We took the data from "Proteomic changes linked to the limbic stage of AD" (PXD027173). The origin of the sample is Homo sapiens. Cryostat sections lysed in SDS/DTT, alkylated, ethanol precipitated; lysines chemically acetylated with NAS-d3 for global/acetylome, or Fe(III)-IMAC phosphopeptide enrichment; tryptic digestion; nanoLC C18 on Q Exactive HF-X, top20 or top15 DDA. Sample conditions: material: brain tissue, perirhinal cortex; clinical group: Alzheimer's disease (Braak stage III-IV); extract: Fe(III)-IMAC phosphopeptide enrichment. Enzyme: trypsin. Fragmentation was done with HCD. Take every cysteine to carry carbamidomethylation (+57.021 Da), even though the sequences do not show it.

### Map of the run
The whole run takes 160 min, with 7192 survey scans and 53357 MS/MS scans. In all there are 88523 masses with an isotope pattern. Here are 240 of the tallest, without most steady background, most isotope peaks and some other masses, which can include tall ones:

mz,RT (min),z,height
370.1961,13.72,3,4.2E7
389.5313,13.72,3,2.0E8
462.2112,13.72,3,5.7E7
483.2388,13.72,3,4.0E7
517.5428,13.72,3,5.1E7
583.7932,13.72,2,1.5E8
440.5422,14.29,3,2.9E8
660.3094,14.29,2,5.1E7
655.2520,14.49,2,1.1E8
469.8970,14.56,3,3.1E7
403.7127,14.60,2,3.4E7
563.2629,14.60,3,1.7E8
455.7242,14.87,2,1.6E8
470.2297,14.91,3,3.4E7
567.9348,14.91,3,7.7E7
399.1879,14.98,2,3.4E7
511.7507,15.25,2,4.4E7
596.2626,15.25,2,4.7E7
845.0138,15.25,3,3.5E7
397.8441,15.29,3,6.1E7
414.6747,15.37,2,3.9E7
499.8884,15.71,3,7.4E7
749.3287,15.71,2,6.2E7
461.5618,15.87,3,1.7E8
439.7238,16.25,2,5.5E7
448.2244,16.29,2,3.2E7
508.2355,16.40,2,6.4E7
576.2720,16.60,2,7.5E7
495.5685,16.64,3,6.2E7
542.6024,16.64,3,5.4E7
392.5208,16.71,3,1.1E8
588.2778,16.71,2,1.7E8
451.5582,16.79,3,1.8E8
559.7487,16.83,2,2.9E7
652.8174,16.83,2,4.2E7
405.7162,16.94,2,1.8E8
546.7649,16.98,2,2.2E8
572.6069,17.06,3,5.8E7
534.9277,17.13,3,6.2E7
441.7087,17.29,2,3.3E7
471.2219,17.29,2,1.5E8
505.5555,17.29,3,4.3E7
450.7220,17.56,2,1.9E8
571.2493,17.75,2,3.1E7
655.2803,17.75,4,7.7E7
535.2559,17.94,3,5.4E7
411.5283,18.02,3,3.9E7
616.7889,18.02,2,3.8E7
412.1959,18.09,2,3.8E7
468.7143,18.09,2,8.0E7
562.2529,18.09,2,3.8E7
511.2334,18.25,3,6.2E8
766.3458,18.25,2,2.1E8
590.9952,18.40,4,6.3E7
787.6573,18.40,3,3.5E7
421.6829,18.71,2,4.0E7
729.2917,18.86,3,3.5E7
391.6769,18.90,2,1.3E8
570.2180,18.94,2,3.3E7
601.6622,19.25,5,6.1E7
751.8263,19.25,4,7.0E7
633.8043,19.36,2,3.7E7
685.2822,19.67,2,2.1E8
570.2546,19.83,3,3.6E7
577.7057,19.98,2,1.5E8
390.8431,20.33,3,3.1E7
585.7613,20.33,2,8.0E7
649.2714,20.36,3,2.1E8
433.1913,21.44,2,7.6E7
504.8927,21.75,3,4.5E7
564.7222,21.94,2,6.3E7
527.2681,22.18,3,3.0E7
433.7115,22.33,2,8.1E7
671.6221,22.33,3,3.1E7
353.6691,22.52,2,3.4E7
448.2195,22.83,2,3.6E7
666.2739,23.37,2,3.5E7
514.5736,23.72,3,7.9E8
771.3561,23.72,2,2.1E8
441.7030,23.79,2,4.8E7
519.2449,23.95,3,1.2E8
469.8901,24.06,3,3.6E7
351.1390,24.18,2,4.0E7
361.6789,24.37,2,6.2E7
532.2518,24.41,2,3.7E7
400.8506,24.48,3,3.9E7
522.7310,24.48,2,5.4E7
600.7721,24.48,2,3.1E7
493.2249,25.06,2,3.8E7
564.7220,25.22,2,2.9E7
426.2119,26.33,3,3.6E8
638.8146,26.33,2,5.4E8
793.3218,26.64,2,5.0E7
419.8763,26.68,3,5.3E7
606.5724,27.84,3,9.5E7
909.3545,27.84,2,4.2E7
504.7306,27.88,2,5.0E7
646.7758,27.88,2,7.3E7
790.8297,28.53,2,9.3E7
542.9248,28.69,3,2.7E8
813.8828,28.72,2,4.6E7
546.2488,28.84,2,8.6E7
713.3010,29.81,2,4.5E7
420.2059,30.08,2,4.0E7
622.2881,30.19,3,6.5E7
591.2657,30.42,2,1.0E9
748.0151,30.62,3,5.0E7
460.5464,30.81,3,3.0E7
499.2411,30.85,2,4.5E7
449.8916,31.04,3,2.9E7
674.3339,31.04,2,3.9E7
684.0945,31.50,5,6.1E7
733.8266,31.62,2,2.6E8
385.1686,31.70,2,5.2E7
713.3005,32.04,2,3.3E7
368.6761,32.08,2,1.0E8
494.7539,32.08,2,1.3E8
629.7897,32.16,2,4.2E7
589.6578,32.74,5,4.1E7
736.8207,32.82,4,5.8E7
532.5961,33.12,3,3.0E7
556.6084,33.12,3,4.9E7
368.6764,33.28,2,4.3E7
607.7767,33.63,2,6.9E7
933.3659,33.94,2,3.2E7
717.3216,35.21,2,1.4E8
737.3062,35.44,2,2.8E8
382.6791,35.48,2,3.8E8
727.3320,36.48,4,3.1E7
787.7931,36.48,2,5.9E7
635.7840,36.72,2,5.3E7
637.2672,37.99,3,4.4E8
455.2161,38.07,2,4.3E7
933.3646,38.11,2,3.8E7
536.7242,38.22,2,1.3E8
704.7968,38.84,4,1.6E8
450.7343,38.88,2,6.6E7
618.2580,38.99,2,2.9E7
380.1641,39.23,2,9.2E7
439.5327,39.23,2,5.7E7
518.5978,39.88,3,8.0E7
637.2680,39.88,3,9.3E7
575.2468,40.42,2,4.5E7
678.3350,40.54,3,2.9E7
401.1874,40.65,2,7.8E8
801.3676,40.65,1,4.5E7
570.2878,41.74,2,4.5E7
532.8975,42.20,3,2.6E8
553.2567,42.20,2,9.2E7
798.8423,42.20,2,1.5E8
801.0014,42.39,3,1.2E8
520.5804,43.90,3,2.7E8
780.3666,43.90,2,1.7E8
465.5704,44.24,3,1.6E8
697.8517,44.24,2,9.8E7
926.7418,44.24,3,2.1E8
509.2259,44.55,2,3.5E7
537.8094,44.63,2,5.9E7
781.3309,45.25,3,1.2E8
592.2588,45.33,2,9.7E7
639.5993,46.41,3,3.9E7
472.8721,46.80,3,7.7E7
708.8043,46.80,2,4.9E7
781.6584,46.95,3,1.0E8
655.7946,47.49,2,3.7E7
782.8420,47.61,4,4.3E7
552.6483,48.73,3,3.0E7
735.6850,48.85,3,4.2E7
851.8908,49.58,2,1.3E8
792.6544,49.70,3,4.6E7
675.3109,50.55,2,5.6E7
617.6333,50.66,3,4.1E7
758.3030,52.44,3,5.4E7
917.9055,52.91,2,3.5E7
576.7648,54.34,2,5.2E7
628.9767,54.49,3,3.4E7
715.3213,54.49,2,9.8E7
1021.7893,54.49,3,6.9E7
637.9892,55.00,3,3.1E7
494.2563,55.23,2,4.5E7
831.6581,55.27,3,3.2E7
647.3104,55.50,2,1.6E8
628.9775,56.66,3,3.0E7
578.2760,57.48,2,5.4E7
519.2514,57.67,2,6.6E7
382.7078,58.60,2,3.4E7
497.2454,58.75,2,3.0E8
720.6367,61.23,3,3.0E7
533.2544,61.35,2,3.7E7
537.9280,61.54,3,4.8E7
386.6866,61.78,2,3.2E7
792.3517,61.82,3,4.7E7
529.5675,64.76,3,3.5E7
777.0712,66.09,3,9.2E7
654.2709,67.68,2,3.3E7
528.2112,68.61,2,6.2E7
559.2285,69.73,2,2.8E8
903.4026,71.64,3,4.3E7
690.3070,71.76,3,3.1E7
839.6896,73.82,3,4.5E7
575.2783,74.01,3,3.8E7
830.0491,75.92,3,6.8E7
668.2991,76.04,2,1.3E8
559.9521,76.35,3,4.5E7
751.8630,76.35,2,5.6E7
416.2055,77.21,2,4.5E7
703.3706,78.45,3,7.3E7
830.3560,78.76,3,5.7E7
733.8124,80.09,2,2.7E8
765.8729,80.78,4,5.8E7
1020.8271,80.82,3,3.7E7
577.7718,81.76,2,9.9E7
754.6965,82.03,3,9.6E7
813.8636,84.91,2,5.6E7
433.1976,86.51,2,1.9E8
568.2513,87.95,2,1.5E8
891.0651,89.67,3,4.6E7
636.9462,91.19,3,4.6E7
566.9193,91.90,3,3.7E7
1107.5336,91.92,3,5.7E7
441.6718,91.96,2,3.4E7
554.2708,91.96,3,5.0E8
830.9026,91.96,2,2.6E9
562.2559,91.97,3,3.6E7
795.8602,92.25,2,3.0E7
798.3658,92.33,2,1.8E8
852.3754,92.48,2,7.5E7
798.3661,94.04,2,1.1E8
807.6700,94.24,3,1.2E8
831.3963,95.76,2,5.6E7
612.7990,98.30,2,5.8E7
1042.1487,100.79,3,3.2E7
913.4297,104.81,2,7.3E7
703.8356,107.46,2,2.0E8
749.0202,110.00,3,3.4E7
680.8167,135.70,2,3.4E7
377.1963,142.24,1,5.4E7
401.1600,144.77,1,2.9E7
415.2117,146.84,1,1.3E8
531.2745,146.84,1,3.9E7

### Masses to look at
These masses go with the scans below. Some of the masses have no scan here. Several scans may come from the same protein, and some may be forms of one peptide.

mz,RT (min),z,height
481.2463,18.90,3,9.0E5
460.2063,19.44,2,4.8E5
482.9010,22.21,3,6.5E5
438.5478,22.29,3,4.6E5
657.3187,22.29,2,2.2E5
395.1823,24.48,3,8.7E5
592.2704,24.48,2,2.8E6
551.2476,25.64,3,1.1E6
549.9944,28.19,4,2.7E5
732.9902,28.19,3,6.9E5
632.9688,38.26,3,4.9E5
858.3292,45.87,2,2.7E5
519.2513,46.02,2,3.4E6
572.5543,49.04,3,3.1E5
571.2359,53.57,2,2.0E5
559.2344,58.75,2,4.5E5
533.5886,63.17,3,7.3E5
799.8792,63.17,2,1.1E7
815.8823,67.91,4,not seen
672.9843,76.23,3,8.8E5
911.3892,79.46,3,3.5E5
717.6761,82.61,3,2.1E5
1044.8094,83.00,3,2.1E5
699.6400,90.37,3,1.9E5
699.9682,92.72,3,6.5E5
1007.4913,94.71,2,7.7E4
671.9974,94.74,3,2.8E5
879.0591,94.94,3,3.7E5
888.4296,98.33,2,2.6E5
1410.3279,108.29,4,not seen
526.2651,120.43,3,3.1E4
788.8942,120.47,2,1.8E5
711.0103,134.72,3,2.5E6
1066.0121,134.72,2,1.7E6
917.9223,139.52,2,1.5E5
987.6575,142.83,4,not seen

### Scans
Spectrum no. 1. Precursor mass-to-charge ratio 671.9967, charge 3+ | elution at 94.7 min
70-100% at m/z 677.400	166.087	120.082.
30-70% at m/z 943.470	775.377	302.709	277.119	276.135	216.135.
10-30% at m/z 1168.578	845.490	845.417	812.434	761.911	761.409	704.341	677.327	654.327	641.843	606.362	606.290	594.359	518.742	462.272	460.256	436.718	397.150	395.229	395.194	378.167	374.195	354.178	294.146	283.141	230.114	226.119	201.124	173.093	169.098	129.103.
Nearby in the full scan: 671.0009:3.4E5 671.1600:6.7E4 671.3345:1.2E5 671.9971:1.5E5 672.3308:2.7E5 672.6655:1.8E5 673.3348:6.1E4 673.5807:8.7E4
Top hit: SKT[Phospho]PPLAPAPQGPPEATQF
Match probability: 95%
Fragment annotation:
120.082: imm. F
166.087: y1
677.400: b7-98
943.470: b9
277.119: y2-17
775.377: b7
276.135: y2-18
216.135: b2
606.290: internal PQGPPE
845.490: b9-98
395.194: y3
230.114: internal TQ
606.362: b6-98
226.119: internal PQ
761.911: b16-98^2 13C
378.167: y3-17
1168.578: b11
283.141: internal PQG
294.146: y2
761.409: b16-98^2
173.093: internal AT
397.150: b3
704.341: b6
169.098: internal AP
436.718: b8^2
354.178: internal APQG

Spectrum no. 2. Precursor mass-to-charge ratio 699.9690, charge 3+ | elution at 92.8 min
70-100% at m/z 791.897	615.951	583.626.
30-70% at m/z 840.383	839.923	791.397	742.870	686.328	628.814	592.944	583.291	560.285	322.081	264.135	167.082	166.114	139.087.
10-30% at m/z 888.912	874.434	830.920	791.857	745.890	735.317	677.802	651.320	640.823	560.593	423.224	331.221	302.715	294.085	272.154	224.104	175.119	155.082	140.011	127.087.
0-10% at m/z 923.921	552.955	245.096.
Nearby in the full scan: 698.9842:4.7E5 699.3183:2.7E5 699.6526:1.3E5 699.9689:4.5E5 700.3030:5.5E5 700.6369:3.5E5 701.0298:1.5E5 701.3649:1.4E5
Top hit: GPS[Phospho]PPLN[Deamidated]GNILSCS[Phospho]PDRR
Match probability: 60%
Competing matches: something unlisted (40%)
Fragment annotation:
791.897: y14-98^2 13C
791.397: y14-98^2
839.923: y15-98^2
322.081: b3
840.383: y14^2
742.870: y13-98^2
628.814: y11-98^2
166.114: y2^2
686.328: y12-98^2
592.944: y15^3
888.912: y15^2
224.104: b3-98
155.082: b2
272.154: y4^2
735.317: y12^2
175.119: y1
294.085: a3
791.857: y13^2
677.802: y11^2
127.087: a2
423.224: internal PPLN[Deamidated]
331.221: y2

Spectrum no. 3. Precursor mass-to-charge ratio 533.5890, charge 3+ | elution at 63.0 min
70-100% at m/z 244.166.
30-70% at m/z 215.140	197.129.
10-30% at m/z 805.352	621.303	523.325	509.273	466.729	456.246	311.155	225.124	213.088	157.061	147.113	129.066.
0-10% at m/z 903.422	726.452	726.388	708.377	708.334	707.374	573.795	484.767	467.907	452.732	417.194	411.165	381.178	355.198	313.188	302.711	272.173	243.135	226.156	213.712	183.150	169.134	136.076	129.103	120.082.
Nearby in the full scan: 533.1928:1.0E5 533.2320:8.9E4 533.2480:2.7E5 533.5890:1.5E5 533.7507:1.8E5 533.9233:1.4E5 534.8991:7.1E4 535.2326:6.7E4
Top hit: VPSAPGQES[Phospho]PIPDPK
Match probability: 99%
Fragment annotation:
244.166: y2
197.129: b2
456.246: y4
509.273: b6
147.113: y1
573.795: y11-98^2
226.156: y2-18
129.103: y1-18
417.194: y7^2
355.198: b4
169.134: a2

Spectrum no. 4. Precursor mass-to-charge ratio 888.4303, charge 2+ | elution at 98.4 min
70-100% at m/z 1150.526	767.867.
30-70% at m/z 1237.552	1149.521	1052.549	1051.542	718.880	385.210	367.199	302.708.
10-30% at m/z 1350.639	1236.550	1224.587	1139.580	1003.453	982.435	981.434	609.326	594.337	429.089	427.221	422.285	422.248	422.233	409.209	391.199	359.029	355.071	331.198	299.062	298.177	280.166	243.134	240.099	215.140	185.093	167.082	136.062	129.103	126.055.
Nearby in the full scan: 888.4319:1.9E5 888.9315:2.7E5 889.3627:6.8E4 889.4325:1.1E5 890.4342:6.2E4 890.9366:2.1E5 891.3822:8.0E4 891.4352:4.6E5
Top hit: ELPSLSPAPDTGLS[Phospho]PSK
Match probability: 85%
Competing matches: something unlisted (15%)
Fragment annotation:
1149.521: y11
385.210: internal PSLS
1237.552: y12 13C
1051.542: y11-98
280.166: internal LPS-18
1236.550: y12
215.140: a2
298.177: internal LPS
129.103: y1-18
982.435: y9 13C
609.326: b6-18
427.221: b4
981.434: y9
331.198: y3
243.134: b2
409.209: b4-18

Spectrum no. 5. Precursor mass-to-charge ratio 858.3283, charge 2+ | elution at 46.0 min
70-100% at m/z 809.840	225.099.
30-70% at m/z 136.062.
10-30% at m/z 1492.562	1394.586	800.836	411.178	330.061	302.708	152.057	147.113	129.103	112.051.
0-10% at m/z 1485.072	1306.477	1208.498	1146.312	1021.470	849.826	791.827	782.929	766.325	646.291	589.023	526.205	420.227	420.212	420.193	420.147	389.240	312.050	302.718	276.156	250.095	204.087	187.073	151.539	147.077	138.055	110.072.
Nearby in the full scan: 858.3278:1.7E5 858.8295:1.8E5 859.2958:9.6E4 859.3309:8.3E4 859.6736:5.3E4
Top hit: SHWDDSTS[Phospho]DSELEK
Match probability: 30%
Competing matches: SHWDDS[Phospho]TSDSELEK (25%); SHWDDSTSDS[Phospho]ELEK (25%); SHWDDST[Phospho]SDSELEK (10%)
Fragment annotation under the best match:
225.099: b2
129.103: y1-18
147.113: y1
411.178: b3
389.240: y3
276.156: y2
526.205: b4
110.072: imm. H

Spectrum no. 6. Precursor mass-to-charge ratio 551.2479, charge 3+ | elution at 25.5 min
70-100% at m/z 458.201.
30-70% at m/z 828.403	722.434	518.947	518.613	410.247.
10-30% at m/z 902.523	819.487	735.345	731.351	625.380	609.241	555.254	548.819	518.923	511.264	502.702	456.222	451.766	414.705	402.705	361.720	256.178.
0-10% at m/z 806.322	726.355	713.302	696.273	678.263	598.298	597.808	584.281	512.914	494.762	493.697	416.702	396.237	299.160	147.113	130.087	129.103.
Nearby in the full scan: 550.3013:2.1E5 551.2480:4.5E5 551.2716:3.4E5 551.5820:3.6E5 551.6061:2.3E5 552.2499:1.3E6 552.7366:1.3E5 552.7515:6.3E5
Top hit: RVS[Phospho]ADSQPFQHGDK
Match probability: 99%
Fragment annotation:
828.403: y7
414.705: y7^2
511.264: b5-98
609.241: b5
456.222: y4
731.351: y6
256.178: b2
726.355: b7-98
678.263: b6-18
129.103: y1-18
806.322: b7-18
598.298: b6-98
130.087: y1-17
147.113: y1
584.281: y5
396.237: b4-98
696.273: b6

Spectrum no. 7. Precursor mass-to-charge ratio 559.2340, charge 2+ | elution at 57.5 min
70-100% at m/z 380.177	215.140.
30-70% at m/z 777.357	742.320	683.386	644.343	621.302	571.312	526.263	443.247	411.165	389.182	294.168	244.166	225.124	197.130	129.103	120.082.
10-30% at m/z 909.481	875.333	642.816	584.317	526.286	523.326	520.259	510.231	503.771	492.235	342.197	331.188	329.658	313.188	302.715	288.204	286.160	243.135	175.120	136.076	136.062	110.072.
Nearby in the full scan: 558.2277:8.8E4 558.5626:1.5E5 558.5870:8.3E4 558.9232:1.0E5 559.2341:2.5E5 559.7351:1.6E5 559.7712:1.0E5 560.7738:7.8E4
Top hit: ELSS[Phospho]PIS[Phospho]PK
Match probability: 80%
Competing matches: ELS[Phospho]SPIS[Phospho]PK (15%)
Fragment annotation under the best match:
215.140: a2
389.182: y7-98^2
777.357: y7-98
411.165: y3
621.302: y5
129.103: y1-18
225.124: b2-18
244.166: y2
313.188: y3-98
243.135: b2
875.333: y7
523.326: y5-98

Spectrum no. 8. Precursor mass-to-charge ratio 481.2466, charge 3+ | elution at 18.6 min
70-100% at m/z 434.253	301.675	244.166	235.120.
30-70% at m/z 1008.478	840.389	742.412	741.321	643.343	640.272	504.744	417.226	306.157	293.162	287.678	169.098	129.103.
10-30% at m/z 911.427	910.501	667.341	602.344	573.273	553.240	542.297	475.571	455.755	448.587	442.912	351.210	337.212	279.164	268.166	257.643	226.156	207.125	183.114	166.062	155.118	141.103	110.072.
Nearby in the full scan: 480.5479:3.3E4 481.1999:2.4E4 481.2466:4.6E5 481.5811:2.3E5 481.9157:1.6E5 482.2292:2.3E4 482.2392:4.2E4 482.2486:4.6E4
Top hit: KAPHPAVTSAGT[Phospho]PK
Match probability: 98%
Fragment annotation:
244.166: y2
235.120: internal PH
301.675: b6^2
434.253: b4
741.321: y7
129.103: y1-18
293.162: b6-17^2
640.272: y6
169.098: internal AP
417.226: b4-17
840.389: y8
504.744: y10^2
643.343: y7-98
1008.478: y10
306.157: internal APH
742.412: y8-98
351.210: b7^2
455.755: y10-98^2
553.240: y5
207.125: internal PH-28
475.571: precursor-17^3
226.156: y2-18
542.297: y6-98
448.587: precursor-98^3
910.501: y10-98
141.103: internal AP-28
110.072: imm. H
602.344: b6
911.427: y9
573.273: y11^2
257.643: b5-17^2
183.114: b2-17
268.166: internal PAV

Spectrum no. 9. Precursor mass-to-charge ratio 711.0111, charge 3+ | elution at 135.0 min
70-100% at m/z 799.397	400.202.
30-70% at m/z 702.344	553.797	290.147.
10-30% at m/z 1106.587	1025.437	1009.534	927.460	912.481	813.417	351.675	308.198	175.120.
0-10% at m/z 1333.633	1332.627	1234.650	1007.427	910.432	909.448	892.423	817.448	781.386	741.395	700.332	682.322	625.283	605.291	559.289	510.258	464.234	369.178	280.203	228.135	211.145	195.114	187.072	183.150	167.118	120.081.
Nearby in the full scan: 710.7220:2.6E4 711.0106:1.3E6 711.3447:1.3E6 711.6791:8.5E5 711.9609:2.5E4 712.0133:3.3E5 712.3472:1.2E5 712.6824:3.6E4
Top hit: GELS[Phospho]PSFLNPPLPPSIDDR
Match probability: 90%
Competing matches: GELSPS[Phospho]FLNPPLPPSIDDR (10%)
Fragment annotation under the best match:
799.397: y7
400.202: y7^2
553.797: y10^2
702.344: y6
290.147: y2
927.460: b9-98
1009.534: y9
1025.437: b9
308.198: internal PPL
351.675: y6^2
175.120: y1
1106.587: y10
813.417: b8-98
912.481: y8
700.332: b7-98
187.072: b2
510.258: internal PPSID
605.291: y5
559.289: internal PSFLN
369.178: b4-98
195.114: internal PP
1234.650: b12-98
625.283: internal PPSIDD
183.150: internal PL-28
781.386: y7-18
1333.633: b12 13C
167.118: internal PP-28
211.145: internal PL
120.081: imm. F
1332.627: b12
1007.427: b9-18
228.135: internal LN

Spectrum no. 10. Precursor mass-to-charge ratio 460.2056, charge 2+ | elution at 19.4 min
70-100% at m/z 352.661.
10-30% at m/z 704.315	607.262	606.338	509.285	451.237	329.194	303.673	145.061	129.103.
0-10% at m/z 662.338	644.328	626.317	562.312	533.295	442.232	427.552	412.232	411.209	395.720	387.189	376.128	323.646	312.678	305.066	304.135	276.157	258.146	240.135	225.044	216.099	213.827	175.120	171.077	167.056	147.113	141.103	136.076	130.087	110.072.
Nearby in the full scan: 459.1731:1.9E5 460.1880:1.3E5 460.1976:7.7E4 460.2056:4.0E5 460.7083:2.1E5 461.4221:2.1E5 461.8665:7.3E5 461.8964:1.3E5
Top hit: SGAPPT[Phospho]PGR
Match probability: 99%
Fragment annotation:
352.661: y6^2
303.673: y6-98^2
329.194: y3
145.061: b2
606.338: y6-98
704.315: y6
509.285: y5-98
607.262: y5
216.099: b3
304.135: y5^2
376.128: internal PPT[Phospho]
412.232: y4-98
175.120: y1

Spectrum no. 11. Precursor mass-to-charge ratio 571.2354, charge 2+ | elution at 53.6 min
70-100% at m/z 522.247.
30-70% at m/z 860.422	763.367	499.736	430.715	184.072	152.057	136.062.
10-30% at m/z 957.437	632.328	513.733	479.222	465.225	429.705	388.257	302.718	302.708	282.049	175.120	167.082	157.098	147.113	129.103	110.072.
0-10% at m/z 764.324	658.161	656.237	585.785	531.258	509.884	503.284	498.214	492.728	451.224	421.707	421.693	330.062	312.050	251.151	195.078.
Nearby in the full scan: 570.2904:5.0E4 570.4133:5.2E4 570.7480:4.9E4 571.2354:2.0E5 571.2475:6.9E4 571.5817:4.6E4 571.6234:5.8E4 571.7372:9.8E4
Top hit: NS[Phospho]PMEDLGAK
Match probability: 99%
Fragment annotation:
522.247: precursor-98^2
860.422: y8
430.715: y8^2
763.367: y7
184.072: b2-98
465.225: y9-98^2
632.328: y6
129.103: y1-18
388.257: y4
147.113: y1
282.049: b2
503.284: y5
421.707: y8-18^2
656.237: b6-98

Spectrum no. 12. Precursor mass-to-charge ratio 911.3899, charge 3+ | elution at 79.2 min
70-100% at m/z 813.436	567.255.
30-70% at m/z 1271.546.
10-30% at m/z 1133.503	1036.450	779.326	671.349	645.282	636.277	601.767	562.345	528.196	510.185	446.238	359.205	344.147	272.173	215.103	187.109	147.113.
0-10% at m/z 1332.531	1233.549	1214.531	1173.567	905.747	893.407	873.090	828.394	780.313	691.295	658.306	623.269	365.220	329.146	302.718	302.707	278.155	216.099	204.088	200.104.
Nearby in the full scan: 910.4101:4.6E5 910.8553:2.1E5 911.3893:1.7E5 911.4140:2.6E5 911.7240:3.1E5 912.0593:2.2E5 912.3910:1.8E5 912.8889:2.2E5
Top hit: QAEDTISNASSQLSS[Phospho]PPTS[Phospho]PQSSPR
Match probability: 70%
Competing matches: QAEDTISNASSQLSS[Phospho]PPT[Phospho]SPQSSPR (5%); something unlisted (25%)
Fragment annotation under the best match:
567.255: y10^2
272.173: y2
671.349: y6
359.205: y3
1133.503: y10
1036.450: y9
446.238: y4
528.196: b5-17
601.767: y11-98^2
645.282: y12-98^2
1214.531: b12-18
200.104: b2
658.306: b6
329.146: b3
216.099: internal SQ

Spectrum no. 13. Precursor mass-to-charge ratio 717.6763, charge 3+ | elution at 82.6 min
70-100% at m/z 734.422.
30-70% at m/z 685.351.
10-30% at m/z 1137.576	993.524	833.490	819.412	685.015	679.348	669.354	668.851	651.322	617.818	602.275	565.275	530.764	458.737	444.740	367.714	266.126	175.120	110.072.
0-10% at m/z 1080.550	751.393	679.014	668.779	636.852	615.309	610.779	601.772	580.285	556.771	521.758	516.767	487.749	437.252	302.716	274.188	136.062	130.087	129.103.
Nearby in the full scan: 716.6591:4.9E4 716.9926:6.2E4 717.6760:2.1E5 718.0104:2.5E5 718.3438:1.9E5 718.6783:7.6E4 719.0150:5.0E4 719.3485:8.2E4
Top hit: HQAAATAVS[Phospho]PGSCVPSLYVR
Match probability: 99%
Fragment annotation:
734.422: y6
458.737: b10-98^2
993.524: y8
833.490: y7
367.714: y6^2
110.072: imm. H
1137.576: y10
266.126: b2
819.412: b9-98
651.322: b7
530.764: b12-98^2
175.120: y1
617.818: y11^2
685.015: precursor-98^3
580.285: b6
437.252: y3
1080.550: y9
274.188: y2
610.779: b13-98^2

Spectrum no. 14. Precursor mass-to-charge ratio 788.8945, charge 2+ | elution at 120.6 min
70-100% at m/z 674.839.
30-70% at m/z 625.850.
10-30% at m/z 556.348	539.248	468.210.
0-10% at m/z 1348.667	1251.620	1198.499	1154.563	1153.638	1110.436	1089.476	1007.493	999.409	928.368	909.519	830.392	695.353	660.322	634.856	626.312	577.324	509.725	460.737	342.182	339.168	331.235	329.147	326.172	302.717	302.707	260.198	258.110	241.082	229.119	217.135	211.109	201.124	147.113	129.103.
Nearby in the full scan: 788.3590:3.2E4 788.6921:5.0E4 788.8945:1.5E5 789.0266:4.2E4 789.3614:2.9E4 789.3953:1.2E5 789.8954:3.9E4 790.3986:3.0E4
Top hit: DLPPFGINS[Phospho]PQALK
Match probability: 99%
Fragment annotation:
674.839: y12^2
625.850: y12-98^2
556.348: y5
1251.620: y11
201.124: a2
147.113: y1
229.119: b2
626.312: y11^2
1348.667: y12
1153.638: y11-98
260.198: y2
1007.493: y9
577.324: y11-98^2
909.519: y9-98
211.109: b2-18
1154.563: y10
331.235: y3
129.103: y1-18
342.182: internal PPF
326.172: b3

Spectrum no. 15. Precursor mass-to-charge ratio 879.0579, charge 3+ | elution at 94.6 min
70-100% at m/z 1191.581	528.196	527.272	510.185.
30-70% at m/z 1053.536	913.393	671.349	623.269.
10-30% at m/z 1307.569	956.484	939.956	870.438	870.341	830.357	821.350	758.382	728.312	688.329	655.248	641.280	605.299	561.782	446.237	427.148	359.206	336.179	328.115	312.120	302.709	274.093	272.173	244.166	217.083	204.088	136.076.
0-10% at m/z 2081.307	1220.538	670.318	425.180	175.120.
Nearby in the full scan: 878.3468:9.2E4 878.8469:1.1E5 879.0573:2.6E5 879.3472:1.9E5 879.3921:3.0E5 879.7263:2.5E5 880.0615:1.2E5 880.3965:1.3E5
Top hit: [Gln->pyro-Glu]-QAEDTISNASSQLSS[Phospho]PPTSPQSSPR
Match probability: 98%
Fragment annotation:
528.196: b5
510.185: b5-18
527.272: y10^2
671.349: y6
623.269: b6-18
1053.536: y10
913.393: b9
272.173: y2
561.782: y11-98^2
605.299: y12-98^2
956.484: y9
758.382: y7
446.237: y4
427.148: b4
728.312: b7
217.083: internal DT
641.280: b6
312.120: b3
359.206: y3
1307.569: y12
336.179: y6^2
175.120: y1
1220.538: y11

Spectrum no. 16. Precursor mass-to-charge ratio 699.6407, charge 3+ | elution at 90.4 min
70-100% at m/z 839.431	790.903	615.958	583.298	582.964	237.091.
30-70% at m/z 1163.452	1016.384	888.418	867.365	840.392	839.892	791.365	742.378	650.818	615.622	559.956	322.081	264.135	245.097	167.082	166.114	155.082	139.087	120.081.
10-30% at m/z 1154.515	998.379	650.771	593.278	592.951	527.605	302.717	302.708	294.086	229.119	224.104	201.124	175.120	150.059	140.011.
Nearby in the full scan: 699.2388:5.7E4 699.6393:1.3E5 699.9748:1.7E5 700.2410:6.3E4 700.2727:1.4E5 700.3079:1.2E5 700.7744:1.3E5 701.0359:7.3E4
Top hit: GPS[Phospho]PPLNGNILSCS[Phospho]PDRR
Match probability: 70%
Competing matches: GPS[Phospho]PPLNGNILS[Phospho]CSPDRR (20%)
Fragment annotation under the best match:
839.431: y15-98^2
790.903: y14-98^2
742.378: y13-98^2
840.392: y14^2 13C
839.892: y14^2
888.418: y15^2
166.114: y2^2
322.081: b3
155.082: b2
791.365: y13^2
175.120: y1
224.104: b3-98
294.086: a3

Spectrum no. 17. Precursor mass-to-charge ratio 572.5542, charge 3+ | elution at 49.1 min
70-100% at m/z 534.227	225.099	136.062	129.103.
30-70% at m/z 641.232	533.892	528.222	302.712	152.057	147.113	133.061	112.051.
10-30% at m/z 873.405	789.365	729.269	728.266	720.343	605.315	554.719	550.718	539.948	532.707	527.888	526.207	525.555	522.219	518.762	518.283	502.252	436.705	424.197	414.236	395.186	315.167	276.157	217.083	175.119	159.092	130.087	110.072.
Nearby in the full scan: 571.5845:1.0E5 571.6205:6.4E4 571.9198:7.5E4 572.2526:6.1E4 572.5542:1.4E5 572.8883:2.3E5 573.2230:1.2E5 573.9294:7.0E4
Top hit: SHWDDSTS[Phospho]DSELEK
Match probability: 95%
Fragment annotation:
225.099: b2
129.103: y1-18
147.113: y1
641.232: b5
605.315: y5
130.087: y1-17
789.365: y7-98
526.207: b4
276.157: y2
159.092: imm. W
720.343: y6
395.186: y7-98^2
518.283: y4
110.072: imm. H
728.266: b6

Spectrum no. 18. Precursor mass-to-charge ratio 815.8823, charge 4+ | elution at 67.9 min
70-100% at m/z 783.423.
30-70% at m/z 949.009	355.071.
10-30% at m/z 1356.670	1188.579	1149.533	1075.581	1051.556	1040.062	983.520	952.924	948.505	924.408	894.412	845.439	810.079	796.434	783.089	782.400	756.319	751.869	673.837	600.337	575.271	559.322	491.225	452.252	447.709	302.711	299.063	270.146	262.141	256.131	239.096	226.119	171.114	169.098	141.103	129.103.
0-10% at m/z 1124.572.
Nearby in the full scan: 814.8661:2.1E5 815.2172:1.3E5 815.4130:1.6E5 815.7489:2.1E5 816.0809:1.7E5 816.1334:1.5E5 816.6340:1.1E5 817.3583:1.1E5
Top hit: KASVVDPSTESSPAPQEGSEQPASPAS[Phospho]PLSSR
Match probability: 60%
Competing matches: something unlisted (40%)
Fragment annotation:
894.412: y8
1356.670: b14
447.709: y8^2
270.146: b3-17
1188.579: b12
1149.533: y11
559.322: y5
600.337: b6
796.434: y8-98
952.924: y18^2
575.271: y11^2
256.131: internal SPA
491.225: y9^2
1051.556: y11-98

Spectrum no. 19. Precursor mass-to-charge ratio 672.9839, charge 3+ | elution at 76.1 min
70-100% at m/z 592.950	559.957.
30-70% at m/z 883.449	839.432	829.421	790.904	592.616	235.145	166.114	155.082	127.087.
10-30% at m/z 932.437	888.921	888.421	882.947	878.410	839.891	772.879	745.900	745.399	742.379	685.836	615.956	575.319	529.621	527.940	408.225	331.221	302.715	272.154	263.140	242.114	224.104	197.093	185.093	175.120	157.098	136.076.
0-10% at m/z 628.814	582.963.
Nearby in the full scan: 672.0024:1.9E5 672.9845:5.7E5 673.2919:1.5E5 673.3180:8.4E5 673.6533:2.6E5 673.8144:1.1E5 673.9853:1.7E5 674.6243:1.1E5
Top hit: GPSPPLNGNILSCS[Phospho]PDRR
Match probability: 80%
Competing matches: GPSPPLNGNILS[Phospho]CSPDRR (20%)
Fragment annotation under the best match:
592.950: y15^3 13C
790.904: y14-98^2
592.616: y15^3
839.432: y15-98^2
155.082: b2
127.087: a2
883.449: y16-98^2 13C
166.114: y2^2
839.891: y14^2
888.921: y15^2 13C
242.114: b3
882.947: y16-98^2
272.154: y4^2
224.104: b3-18
175.120: y1
742.379: y13-98^2
888.421: y15^2
685.836: y12-98^2
331.221: y2
628.814: y11-98^2

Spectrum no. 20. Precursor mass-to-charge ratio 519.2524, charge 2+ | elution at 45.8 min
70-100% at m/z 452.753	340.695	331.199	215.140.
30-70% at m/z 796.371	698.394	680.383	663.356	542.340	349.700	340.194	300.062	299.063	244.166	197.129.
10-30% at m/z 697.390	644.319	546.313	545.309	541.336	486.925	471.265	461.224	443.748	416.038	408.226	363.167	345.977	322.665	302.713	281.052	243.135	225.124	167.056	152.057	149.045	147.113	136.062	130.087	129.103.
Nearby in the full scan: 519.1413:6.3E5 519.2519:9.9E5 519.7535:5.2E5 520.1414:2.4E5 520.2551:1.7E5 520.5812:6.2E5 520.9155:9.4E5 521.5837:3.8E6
Top hit: ELSS[Phospho]PISPK
Match probability: 75%
Competing matches: ELS[Phospho]SPISPK (25%)
Fragment annotation under the best match:
215.140: a2
331.199: y3
244.166: y2
129.103: y1-18
147.113: y1
225.124: b2-18
541.336: y5
697.390: y7-98
130.087: y1-17
243.135: b2

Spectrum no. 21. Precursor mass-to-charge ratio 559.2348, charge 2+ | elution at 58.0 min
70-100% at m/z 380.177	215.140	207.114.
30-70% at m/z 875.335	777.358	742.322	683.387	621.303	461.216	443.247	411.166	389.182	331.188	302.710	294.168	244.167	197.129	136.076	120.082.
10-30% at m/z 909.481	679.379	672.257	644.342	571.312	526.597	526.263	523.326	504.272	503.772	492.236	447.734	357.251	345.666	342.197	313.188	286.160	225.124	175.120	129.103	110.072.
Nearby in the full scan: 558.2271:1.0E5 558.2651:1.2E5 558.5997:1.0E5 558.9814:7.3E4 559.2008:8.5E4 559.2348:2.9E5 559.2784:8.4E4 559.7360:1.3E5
Top hit: ELSS[Phospho]PIS[Phospho]PK
Match probability: 95%
Fragment annotation:
215.140: a2
389.182: y7-98^2
411.166: y3
621.303: y5
244.167: y2
777.358: y7-98
875.335: y7
129.103: y1-18
225.124: b2-18
523.326: y5-98
313.188: y3-98
345.666: y6-98^2

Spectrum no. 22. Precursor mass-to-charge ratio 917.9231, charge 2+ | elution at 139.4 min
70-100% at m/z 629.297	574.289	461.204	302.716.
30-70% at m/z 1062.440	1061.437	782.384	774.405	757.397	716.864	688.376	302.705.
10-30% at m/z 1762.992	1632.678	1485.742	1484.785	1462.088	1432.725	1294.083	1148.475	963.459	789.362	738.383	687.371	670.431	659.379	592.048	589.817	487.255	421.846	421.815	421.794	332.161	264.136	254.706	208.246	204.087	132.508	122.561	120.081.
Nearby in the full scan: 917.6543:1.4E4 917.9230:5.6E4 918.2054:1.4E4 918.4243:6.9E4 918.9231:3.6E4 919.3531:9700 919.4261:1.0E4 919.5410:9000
Top hit: SPFEIISPPAS[Phospho]PPEMVG
Match probability: 90%
Fragment annotation:
461.204: b4
574.289: b5
629.297: y6
1062.440: y10 13C
1061.437: y10
774.405: b7
963.459: y10-98
687.371: b6
487.255: internal PFEI
120.081: imm. F
1148.475: y11
659.379: a6
332.161: b3

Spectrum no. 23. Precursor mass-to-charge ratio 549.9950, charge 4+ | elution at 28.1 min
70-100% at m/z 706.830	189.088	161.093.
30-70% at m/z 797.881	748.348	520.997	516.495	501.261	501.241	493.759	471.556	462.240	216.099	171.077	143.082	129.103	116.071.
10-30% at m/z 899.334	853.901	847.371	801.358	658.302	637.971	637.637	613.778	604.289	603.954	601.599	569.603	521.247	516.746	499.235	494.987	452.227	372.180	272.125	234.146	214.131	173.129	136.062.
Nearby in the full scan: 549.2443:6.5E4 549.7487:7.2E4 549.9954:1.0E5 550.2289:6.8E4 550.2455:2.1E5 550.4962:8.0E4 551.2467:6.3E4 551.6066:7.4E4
Top hit: STTSQVT[Phospho]PAEEKDGHSPMSK
Match probability: 85%
Competing matches: something unlisted (15%)
Fragment annotation:
161.093: a2
706.830: y13^2
189.088: b2
748.348: y14-98^2
797.881: y15-98^2
129.103: y1-18
216.099: internal SQ
171.077: b2-18
471.556: y13^3
462.240: y4
272.125: b3-18
372.180: y7^2
658.302: y12^2
613.778: y11-18^2
234.146: y2

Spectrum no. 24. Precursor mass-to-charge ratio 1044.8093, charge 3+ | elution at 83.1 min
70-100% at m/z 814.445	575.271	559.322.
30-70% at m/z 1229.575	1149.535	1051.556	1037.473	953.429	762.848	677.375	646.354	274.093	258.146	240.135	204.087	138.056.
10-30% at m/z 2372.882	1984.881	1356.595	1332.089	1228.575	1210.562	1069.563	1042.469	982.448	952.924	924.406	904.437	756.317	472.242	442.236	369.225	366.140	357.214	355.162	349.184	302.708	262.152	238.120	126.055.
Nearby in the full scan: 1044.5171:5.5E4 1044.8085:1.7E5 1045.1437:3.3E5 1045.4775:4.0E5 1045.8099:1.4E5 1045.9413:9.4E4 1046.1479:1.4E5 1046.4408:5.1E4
Top hit: ASVVDPSTESSPAPQEGSEQPAS[Phospho]PASPLSSR
Match probability: 90%
Fragment annotation:
559.322: y5
814.445: y8
575.271: y11^2
1149.535: y11
1051.556: y11-98
240.135: b3-18
646.354: y6
1229.575: b13 13C
258.146: b3
1228.575: b13
349.184: y3
952.924: y18^2
355.162: internal PQE
472.242: b5
1042.469: b11-18
262.152: y2
1210.562: b13-18
357.214: b4
442.236: y9-98^2

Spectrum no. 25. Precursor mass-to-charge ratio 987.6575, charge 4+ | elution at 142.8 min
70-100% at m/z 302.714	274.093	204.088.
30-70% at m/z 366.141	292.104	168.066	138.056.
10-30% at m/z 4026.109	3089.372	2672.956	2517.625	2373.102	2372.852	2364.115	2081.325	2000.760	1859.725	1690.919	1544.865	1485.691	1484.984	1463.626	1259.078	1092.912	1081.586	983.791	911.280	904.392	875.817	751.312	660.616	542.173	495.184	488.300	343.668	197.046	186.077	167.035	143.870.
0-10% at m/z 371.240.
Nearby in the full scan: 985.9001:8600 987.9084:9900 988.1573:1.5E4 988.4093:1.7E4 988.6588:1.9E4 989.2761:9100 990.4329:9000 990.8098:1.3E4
Top hit: unknown

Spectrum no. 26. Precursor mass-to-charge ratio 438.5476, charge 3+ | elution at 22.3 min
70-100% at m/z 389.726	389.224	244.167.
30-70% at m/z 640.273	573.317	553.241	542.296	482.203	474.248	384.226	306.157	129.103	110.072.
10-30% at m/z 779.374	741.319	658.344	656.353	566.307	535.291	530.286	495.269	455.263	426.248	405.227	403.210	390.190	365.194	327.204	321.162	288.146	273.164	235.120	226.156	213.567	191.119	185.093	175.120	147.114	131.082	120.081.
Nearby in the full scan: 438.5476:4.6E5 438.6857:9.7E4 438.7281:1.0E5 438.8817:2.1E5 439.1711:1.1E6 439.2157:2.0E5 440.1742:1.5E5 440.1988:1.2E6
Relative to scan 8, the neutral mass is about 128.10 Da lighter. Shared peaks include that scan's y2, y5, y6 and y7. Moved by the same mass: scan 8's b4 to 306.157 (b3 here), b6 to 474.248 (b5 here).
Top hit: APHPAVTSAGT[Phospho]PK
Match probability: 99%
Fragment annotation:
244.167: y2
640.273: y6
553.241: y5
573.317: b6
110.072: imm. H
306.157: b3
384.226: y4-98
129.103: y1-18
482.203: y4
474.248: b5
542.296: y6-98
235.120: internal PH
288.146: b3-18
405.227: internal HPAV
226.156: y2-18
147.114: y1
455.263: y5-98
741.319: y7
327.204: y3-98
656.353: b7-18
403.210: b4

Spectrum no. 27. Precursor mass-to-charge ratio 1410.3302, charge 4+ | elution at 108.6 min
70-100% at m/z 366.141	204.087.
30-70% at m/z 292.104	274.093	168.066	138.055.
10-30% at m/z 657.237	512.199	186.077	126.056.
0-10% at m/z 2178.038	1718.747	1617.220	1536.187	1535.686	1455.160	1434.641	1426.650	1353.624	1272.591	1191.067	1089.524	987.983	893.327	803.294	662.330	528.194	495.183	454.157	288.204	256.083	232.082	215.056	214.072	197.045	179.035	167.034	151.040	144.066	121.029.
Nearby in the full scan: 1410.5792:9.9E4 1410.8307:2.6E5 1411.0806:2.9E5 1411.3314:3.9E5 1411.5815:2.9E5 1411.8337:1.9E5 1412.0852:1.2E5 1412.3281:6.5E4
Top hit: no confident match

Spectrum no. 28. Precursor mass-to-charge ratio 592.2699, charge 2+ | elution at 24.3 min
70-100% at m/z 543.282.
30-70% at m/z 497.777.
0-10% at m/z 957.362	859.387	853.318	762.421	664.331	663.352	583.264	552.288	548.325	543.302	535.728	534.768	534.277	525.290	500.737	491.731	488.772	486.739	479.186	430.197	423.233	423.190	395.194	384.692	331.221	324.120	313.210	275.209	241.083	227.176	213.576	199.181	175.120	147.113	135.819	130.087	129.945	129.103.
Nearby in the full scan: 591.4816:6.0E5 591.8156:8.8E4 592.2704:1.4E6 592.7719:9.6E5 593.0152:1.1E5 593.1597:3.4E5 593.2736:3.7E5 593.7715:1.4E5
Top hit: ILSCS[Phospho]PDRR
Match probability: 90%
Competing matches: ILS[Phospho]CSPDRR (10%)
Fragment annotation under the best match:
543.282: precursor-98^2
331.221: y2
199.181: a2
430.197: y7-98^2
479.186: y7^2
175.120: y1
227.176: b2
486.739: y8-98^2
859.387: y7-98
535.728: y8^2
957.362: y7
583.264: precursor-18^2
543.302: y4
313.210: y2-18
525.290: y4-18
853.318: b7

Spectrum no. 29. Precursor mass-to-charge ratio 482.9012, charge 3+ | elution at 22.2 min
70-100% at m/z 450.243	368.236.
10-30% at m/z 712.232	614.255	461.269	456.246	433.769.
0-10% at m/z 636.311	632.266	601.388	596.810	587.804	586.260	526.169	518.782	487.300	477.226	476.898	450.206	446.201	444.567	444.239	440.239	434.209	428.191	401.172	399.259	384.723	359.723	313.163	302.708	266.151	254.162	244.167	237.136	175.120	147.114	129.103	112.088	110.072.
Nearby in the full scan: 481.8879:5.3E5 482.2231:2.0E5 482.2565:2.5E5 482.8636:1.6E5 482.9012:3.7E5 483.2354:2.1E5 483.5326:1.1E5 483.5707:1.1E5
Top hit: RSS[Phospho]DGEPRPLPR
Match probability: 60%
Competing matches: RS[Phospho]SDGEPRPLPR (35%)
Fragment annotation under the best match:
368.236: y6^2
450.243: precursor-98^3
461.269: y8^2
614.255: b6-98
712.232: b6
428.191: b4-98
359.723: y6-17^2
518.782: y9^2
175.120: y1
526.169: b4
477.226: precursor-17^3
254.162: y2-18
313.163: b3-98
434.209: b8-98^2
476.898: precursor-18^3
596.810: y11-98^2
112.088: imm. R-17
587.804: b11-98^2

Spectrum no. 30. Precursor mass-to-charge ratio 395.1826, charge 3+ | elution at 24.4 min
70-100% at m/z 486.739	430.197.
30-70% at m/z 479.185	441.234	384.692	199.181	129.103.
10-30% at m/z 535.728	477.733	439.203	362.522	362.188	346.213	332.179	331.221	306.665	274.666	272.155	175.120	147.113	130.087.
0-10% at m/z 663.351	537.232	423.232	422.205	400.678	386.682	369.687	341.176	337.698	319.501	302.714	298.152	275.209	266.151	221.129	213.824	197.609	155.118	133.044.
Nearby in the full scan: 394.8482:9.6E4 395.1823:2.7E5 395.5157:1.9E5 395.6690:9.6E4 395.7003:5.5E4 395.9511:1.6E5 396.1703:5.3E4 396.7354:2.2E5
Same neutral mass as scan 28, at another charge and at about the same time. Shared peaks include scan 28's y1, y2, y7^2 and y8^2.
Top hit: ILSCS[Phospho]PDRR
Match probability: 99%
Fragment annotation:
430.197: y7-98^2
486.739: y8-98^2
199.181: a2
479.185: y7^2
272.155: y4^2
306.665: y5-98^2
331.221: y2
175.120: y1
535.728: y8^2
362.522: precursor-98^3
386.682: y6-98^2
133.044: imm. C(cam)

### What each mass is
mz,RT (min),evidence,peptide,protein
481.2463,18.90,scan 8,KAPHPAVTSAGT[Phospho]PK,CDK5R1
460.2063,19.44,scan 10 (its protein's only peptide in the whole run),SGAPPT[Phospho]PGR,CDIP1 (rests on one peptide)
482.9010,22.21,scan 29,RSS[Phospho]DGEPRPLPR (site uncertain),APC2
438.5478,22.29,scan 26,APHPAVTSAGT[Phospho]PK,CDK5R1
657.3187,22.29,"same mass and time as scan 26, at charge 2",APHPAVTSAGT[Phospho]PK,CDK5R1
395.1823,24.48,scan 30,ILSCS[Phospho]PDRR,MAP1A
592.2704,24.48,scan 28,ILSCS[Phospho]PDRR (site uncertain),MAP1A
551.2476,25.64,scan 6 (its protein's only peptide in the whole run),RVS[Phospho]ADSQPFQHGDK,MIB2 (rests on one peptide)
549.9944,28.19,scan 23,STTSQVT[Phospho]PAEEKDGHSPMSK,MAP1A
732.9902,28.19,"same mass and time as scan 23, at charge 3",STTSQVT[Phospho]PAEEKDGHSPMSK,MAP1A
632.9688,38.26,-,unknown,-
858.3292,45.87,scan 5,SHWDDSTS[Phospho]DSELEK (site uncertain),MAP1A
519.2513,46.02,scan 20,ELSS[Phospho]PISPK (site uncertain),MAP1A
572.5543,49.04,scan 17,SHWDDSTS[Phospho]DSELEK,MAP1A
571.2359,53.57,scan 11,NS[Phospho]PMEDLGAK,TBC1D9B
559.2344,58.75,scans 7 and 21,ELSS[Phospho]PIS[Phospho]PK,MAP1A
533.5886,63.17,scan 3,VPSAPGQES[Phospho]PIPDPK,MAP1A
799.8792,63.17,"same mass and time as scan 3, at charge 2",VPSAPGQES[Phospho]PIPDPK,MAP1A
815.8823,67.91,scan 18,KASVVDPSTESSPAPQEGSEQPASPAS[Phospho]PLSSR (uncertain),"TBC1D9B, if the peptide is right"
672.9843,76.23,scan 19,GPSPPLNGNILSCS[Phospho]PDRR (site uncertain),MAP1A
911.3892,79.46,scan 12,QAEDTISNASSQLSS[Phospho]PPTS[Phospho]PQSSPR (uncertain),"RAPGEF2, if the peptide is right"
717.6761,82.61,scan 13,HQAAATAVS[Phospho]PGSCVPSLYVR,APC2
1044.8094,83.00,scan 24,ASVVDPSTESSPAPQEGSEQPAS[Phospho]PASPLSSR,TBC1D9B
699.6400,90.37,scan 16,GPS[Phospho]PPLNGNILSCS[Phospho]PDRR (site uncertain),MAP1A
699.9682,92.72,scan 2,GPS[Phospho]PPLN[Deamidated]GNILSCS[Phospho]PDRR (uncertain),"MAP1A, if the peptide is right"
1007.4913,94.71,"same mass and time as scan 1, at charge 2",SKT[Phospho]PPLAPAPQGPPEATQF,APC2
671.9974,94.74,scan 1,SKT[Phospho]PPLAPAPQGPPEATQF,APC2
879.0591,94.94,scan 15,[Gln->pyro-Glu]-QAEDTISNASSQLSS[Phospho]PPTSPQSSPR,RAPGEF2
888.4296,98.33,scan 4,ELPSLSPAPDTGLS[Phospho]PSK,PI4KB
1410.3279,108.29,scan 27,unknown,-
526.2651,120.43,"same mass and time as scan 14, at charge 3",DLPPFGINS[Phospho]PQALK,RAPGEF2
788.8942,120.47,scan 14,DLPPFGINS[Phospho]PQALK,RAPGEF2
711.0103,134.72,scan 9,GELS[Phospho]PSFLNPPLPPSIDDR (site uncertain),MAP1A
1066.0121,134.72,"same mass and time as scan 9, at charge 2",GELS[Phospho]PSFLNPPLPPSIDDR (site uncertain),MAP1A
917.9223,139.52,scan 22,SPFEIISPPAS[Phospho]PPEMVG,MAP1A
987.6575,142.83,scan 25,unknown,-

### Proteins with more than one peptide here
- Scans 1, 13 and 29: 3 peptides of Adenomatous polyposis coli protein 2 (APC2, O95996). These scans cover residues 702-721, 1211-1229 and 2127-2138 of its 2303 residues.
- Scans 3, 5, 7, 9, 16, 17, 19, 20, 21, 22, 23, 28 and 30: 8 peptides of Microtubule-associated protein 1A (MAP1A, P78559). These scans cover residues 1791-1807, 1810-1824, 2016-2024, 2072-2089, 2099-2112, 2446-2464 and 2649-2668 of its 2803 residues. Scan 2 may belong here too.
- Scans 8 and 26: 2 peptides of Cyclin-dependent kinase 5 activator 1 (CDK5R1, Q15078). These scans cover residues 127-140 of its 307 residues.
- Scans 11 and 24: 2 peptides of TBC1 domain family member 9B (TBC1D9B, Q66K14). These scans cover residues 410-440 and 462-471 of its 1250 residues. Scan 18 may belong here too.
- Scans 14 and 15: 2 peptides of Rap guanine nucleotide exchange factor 2 (RAPGEF2, Q9Y4G8). These scans cover residues 1072-1085 and 1102-1126 of its 1499 residues. Scan 12 may belong here too.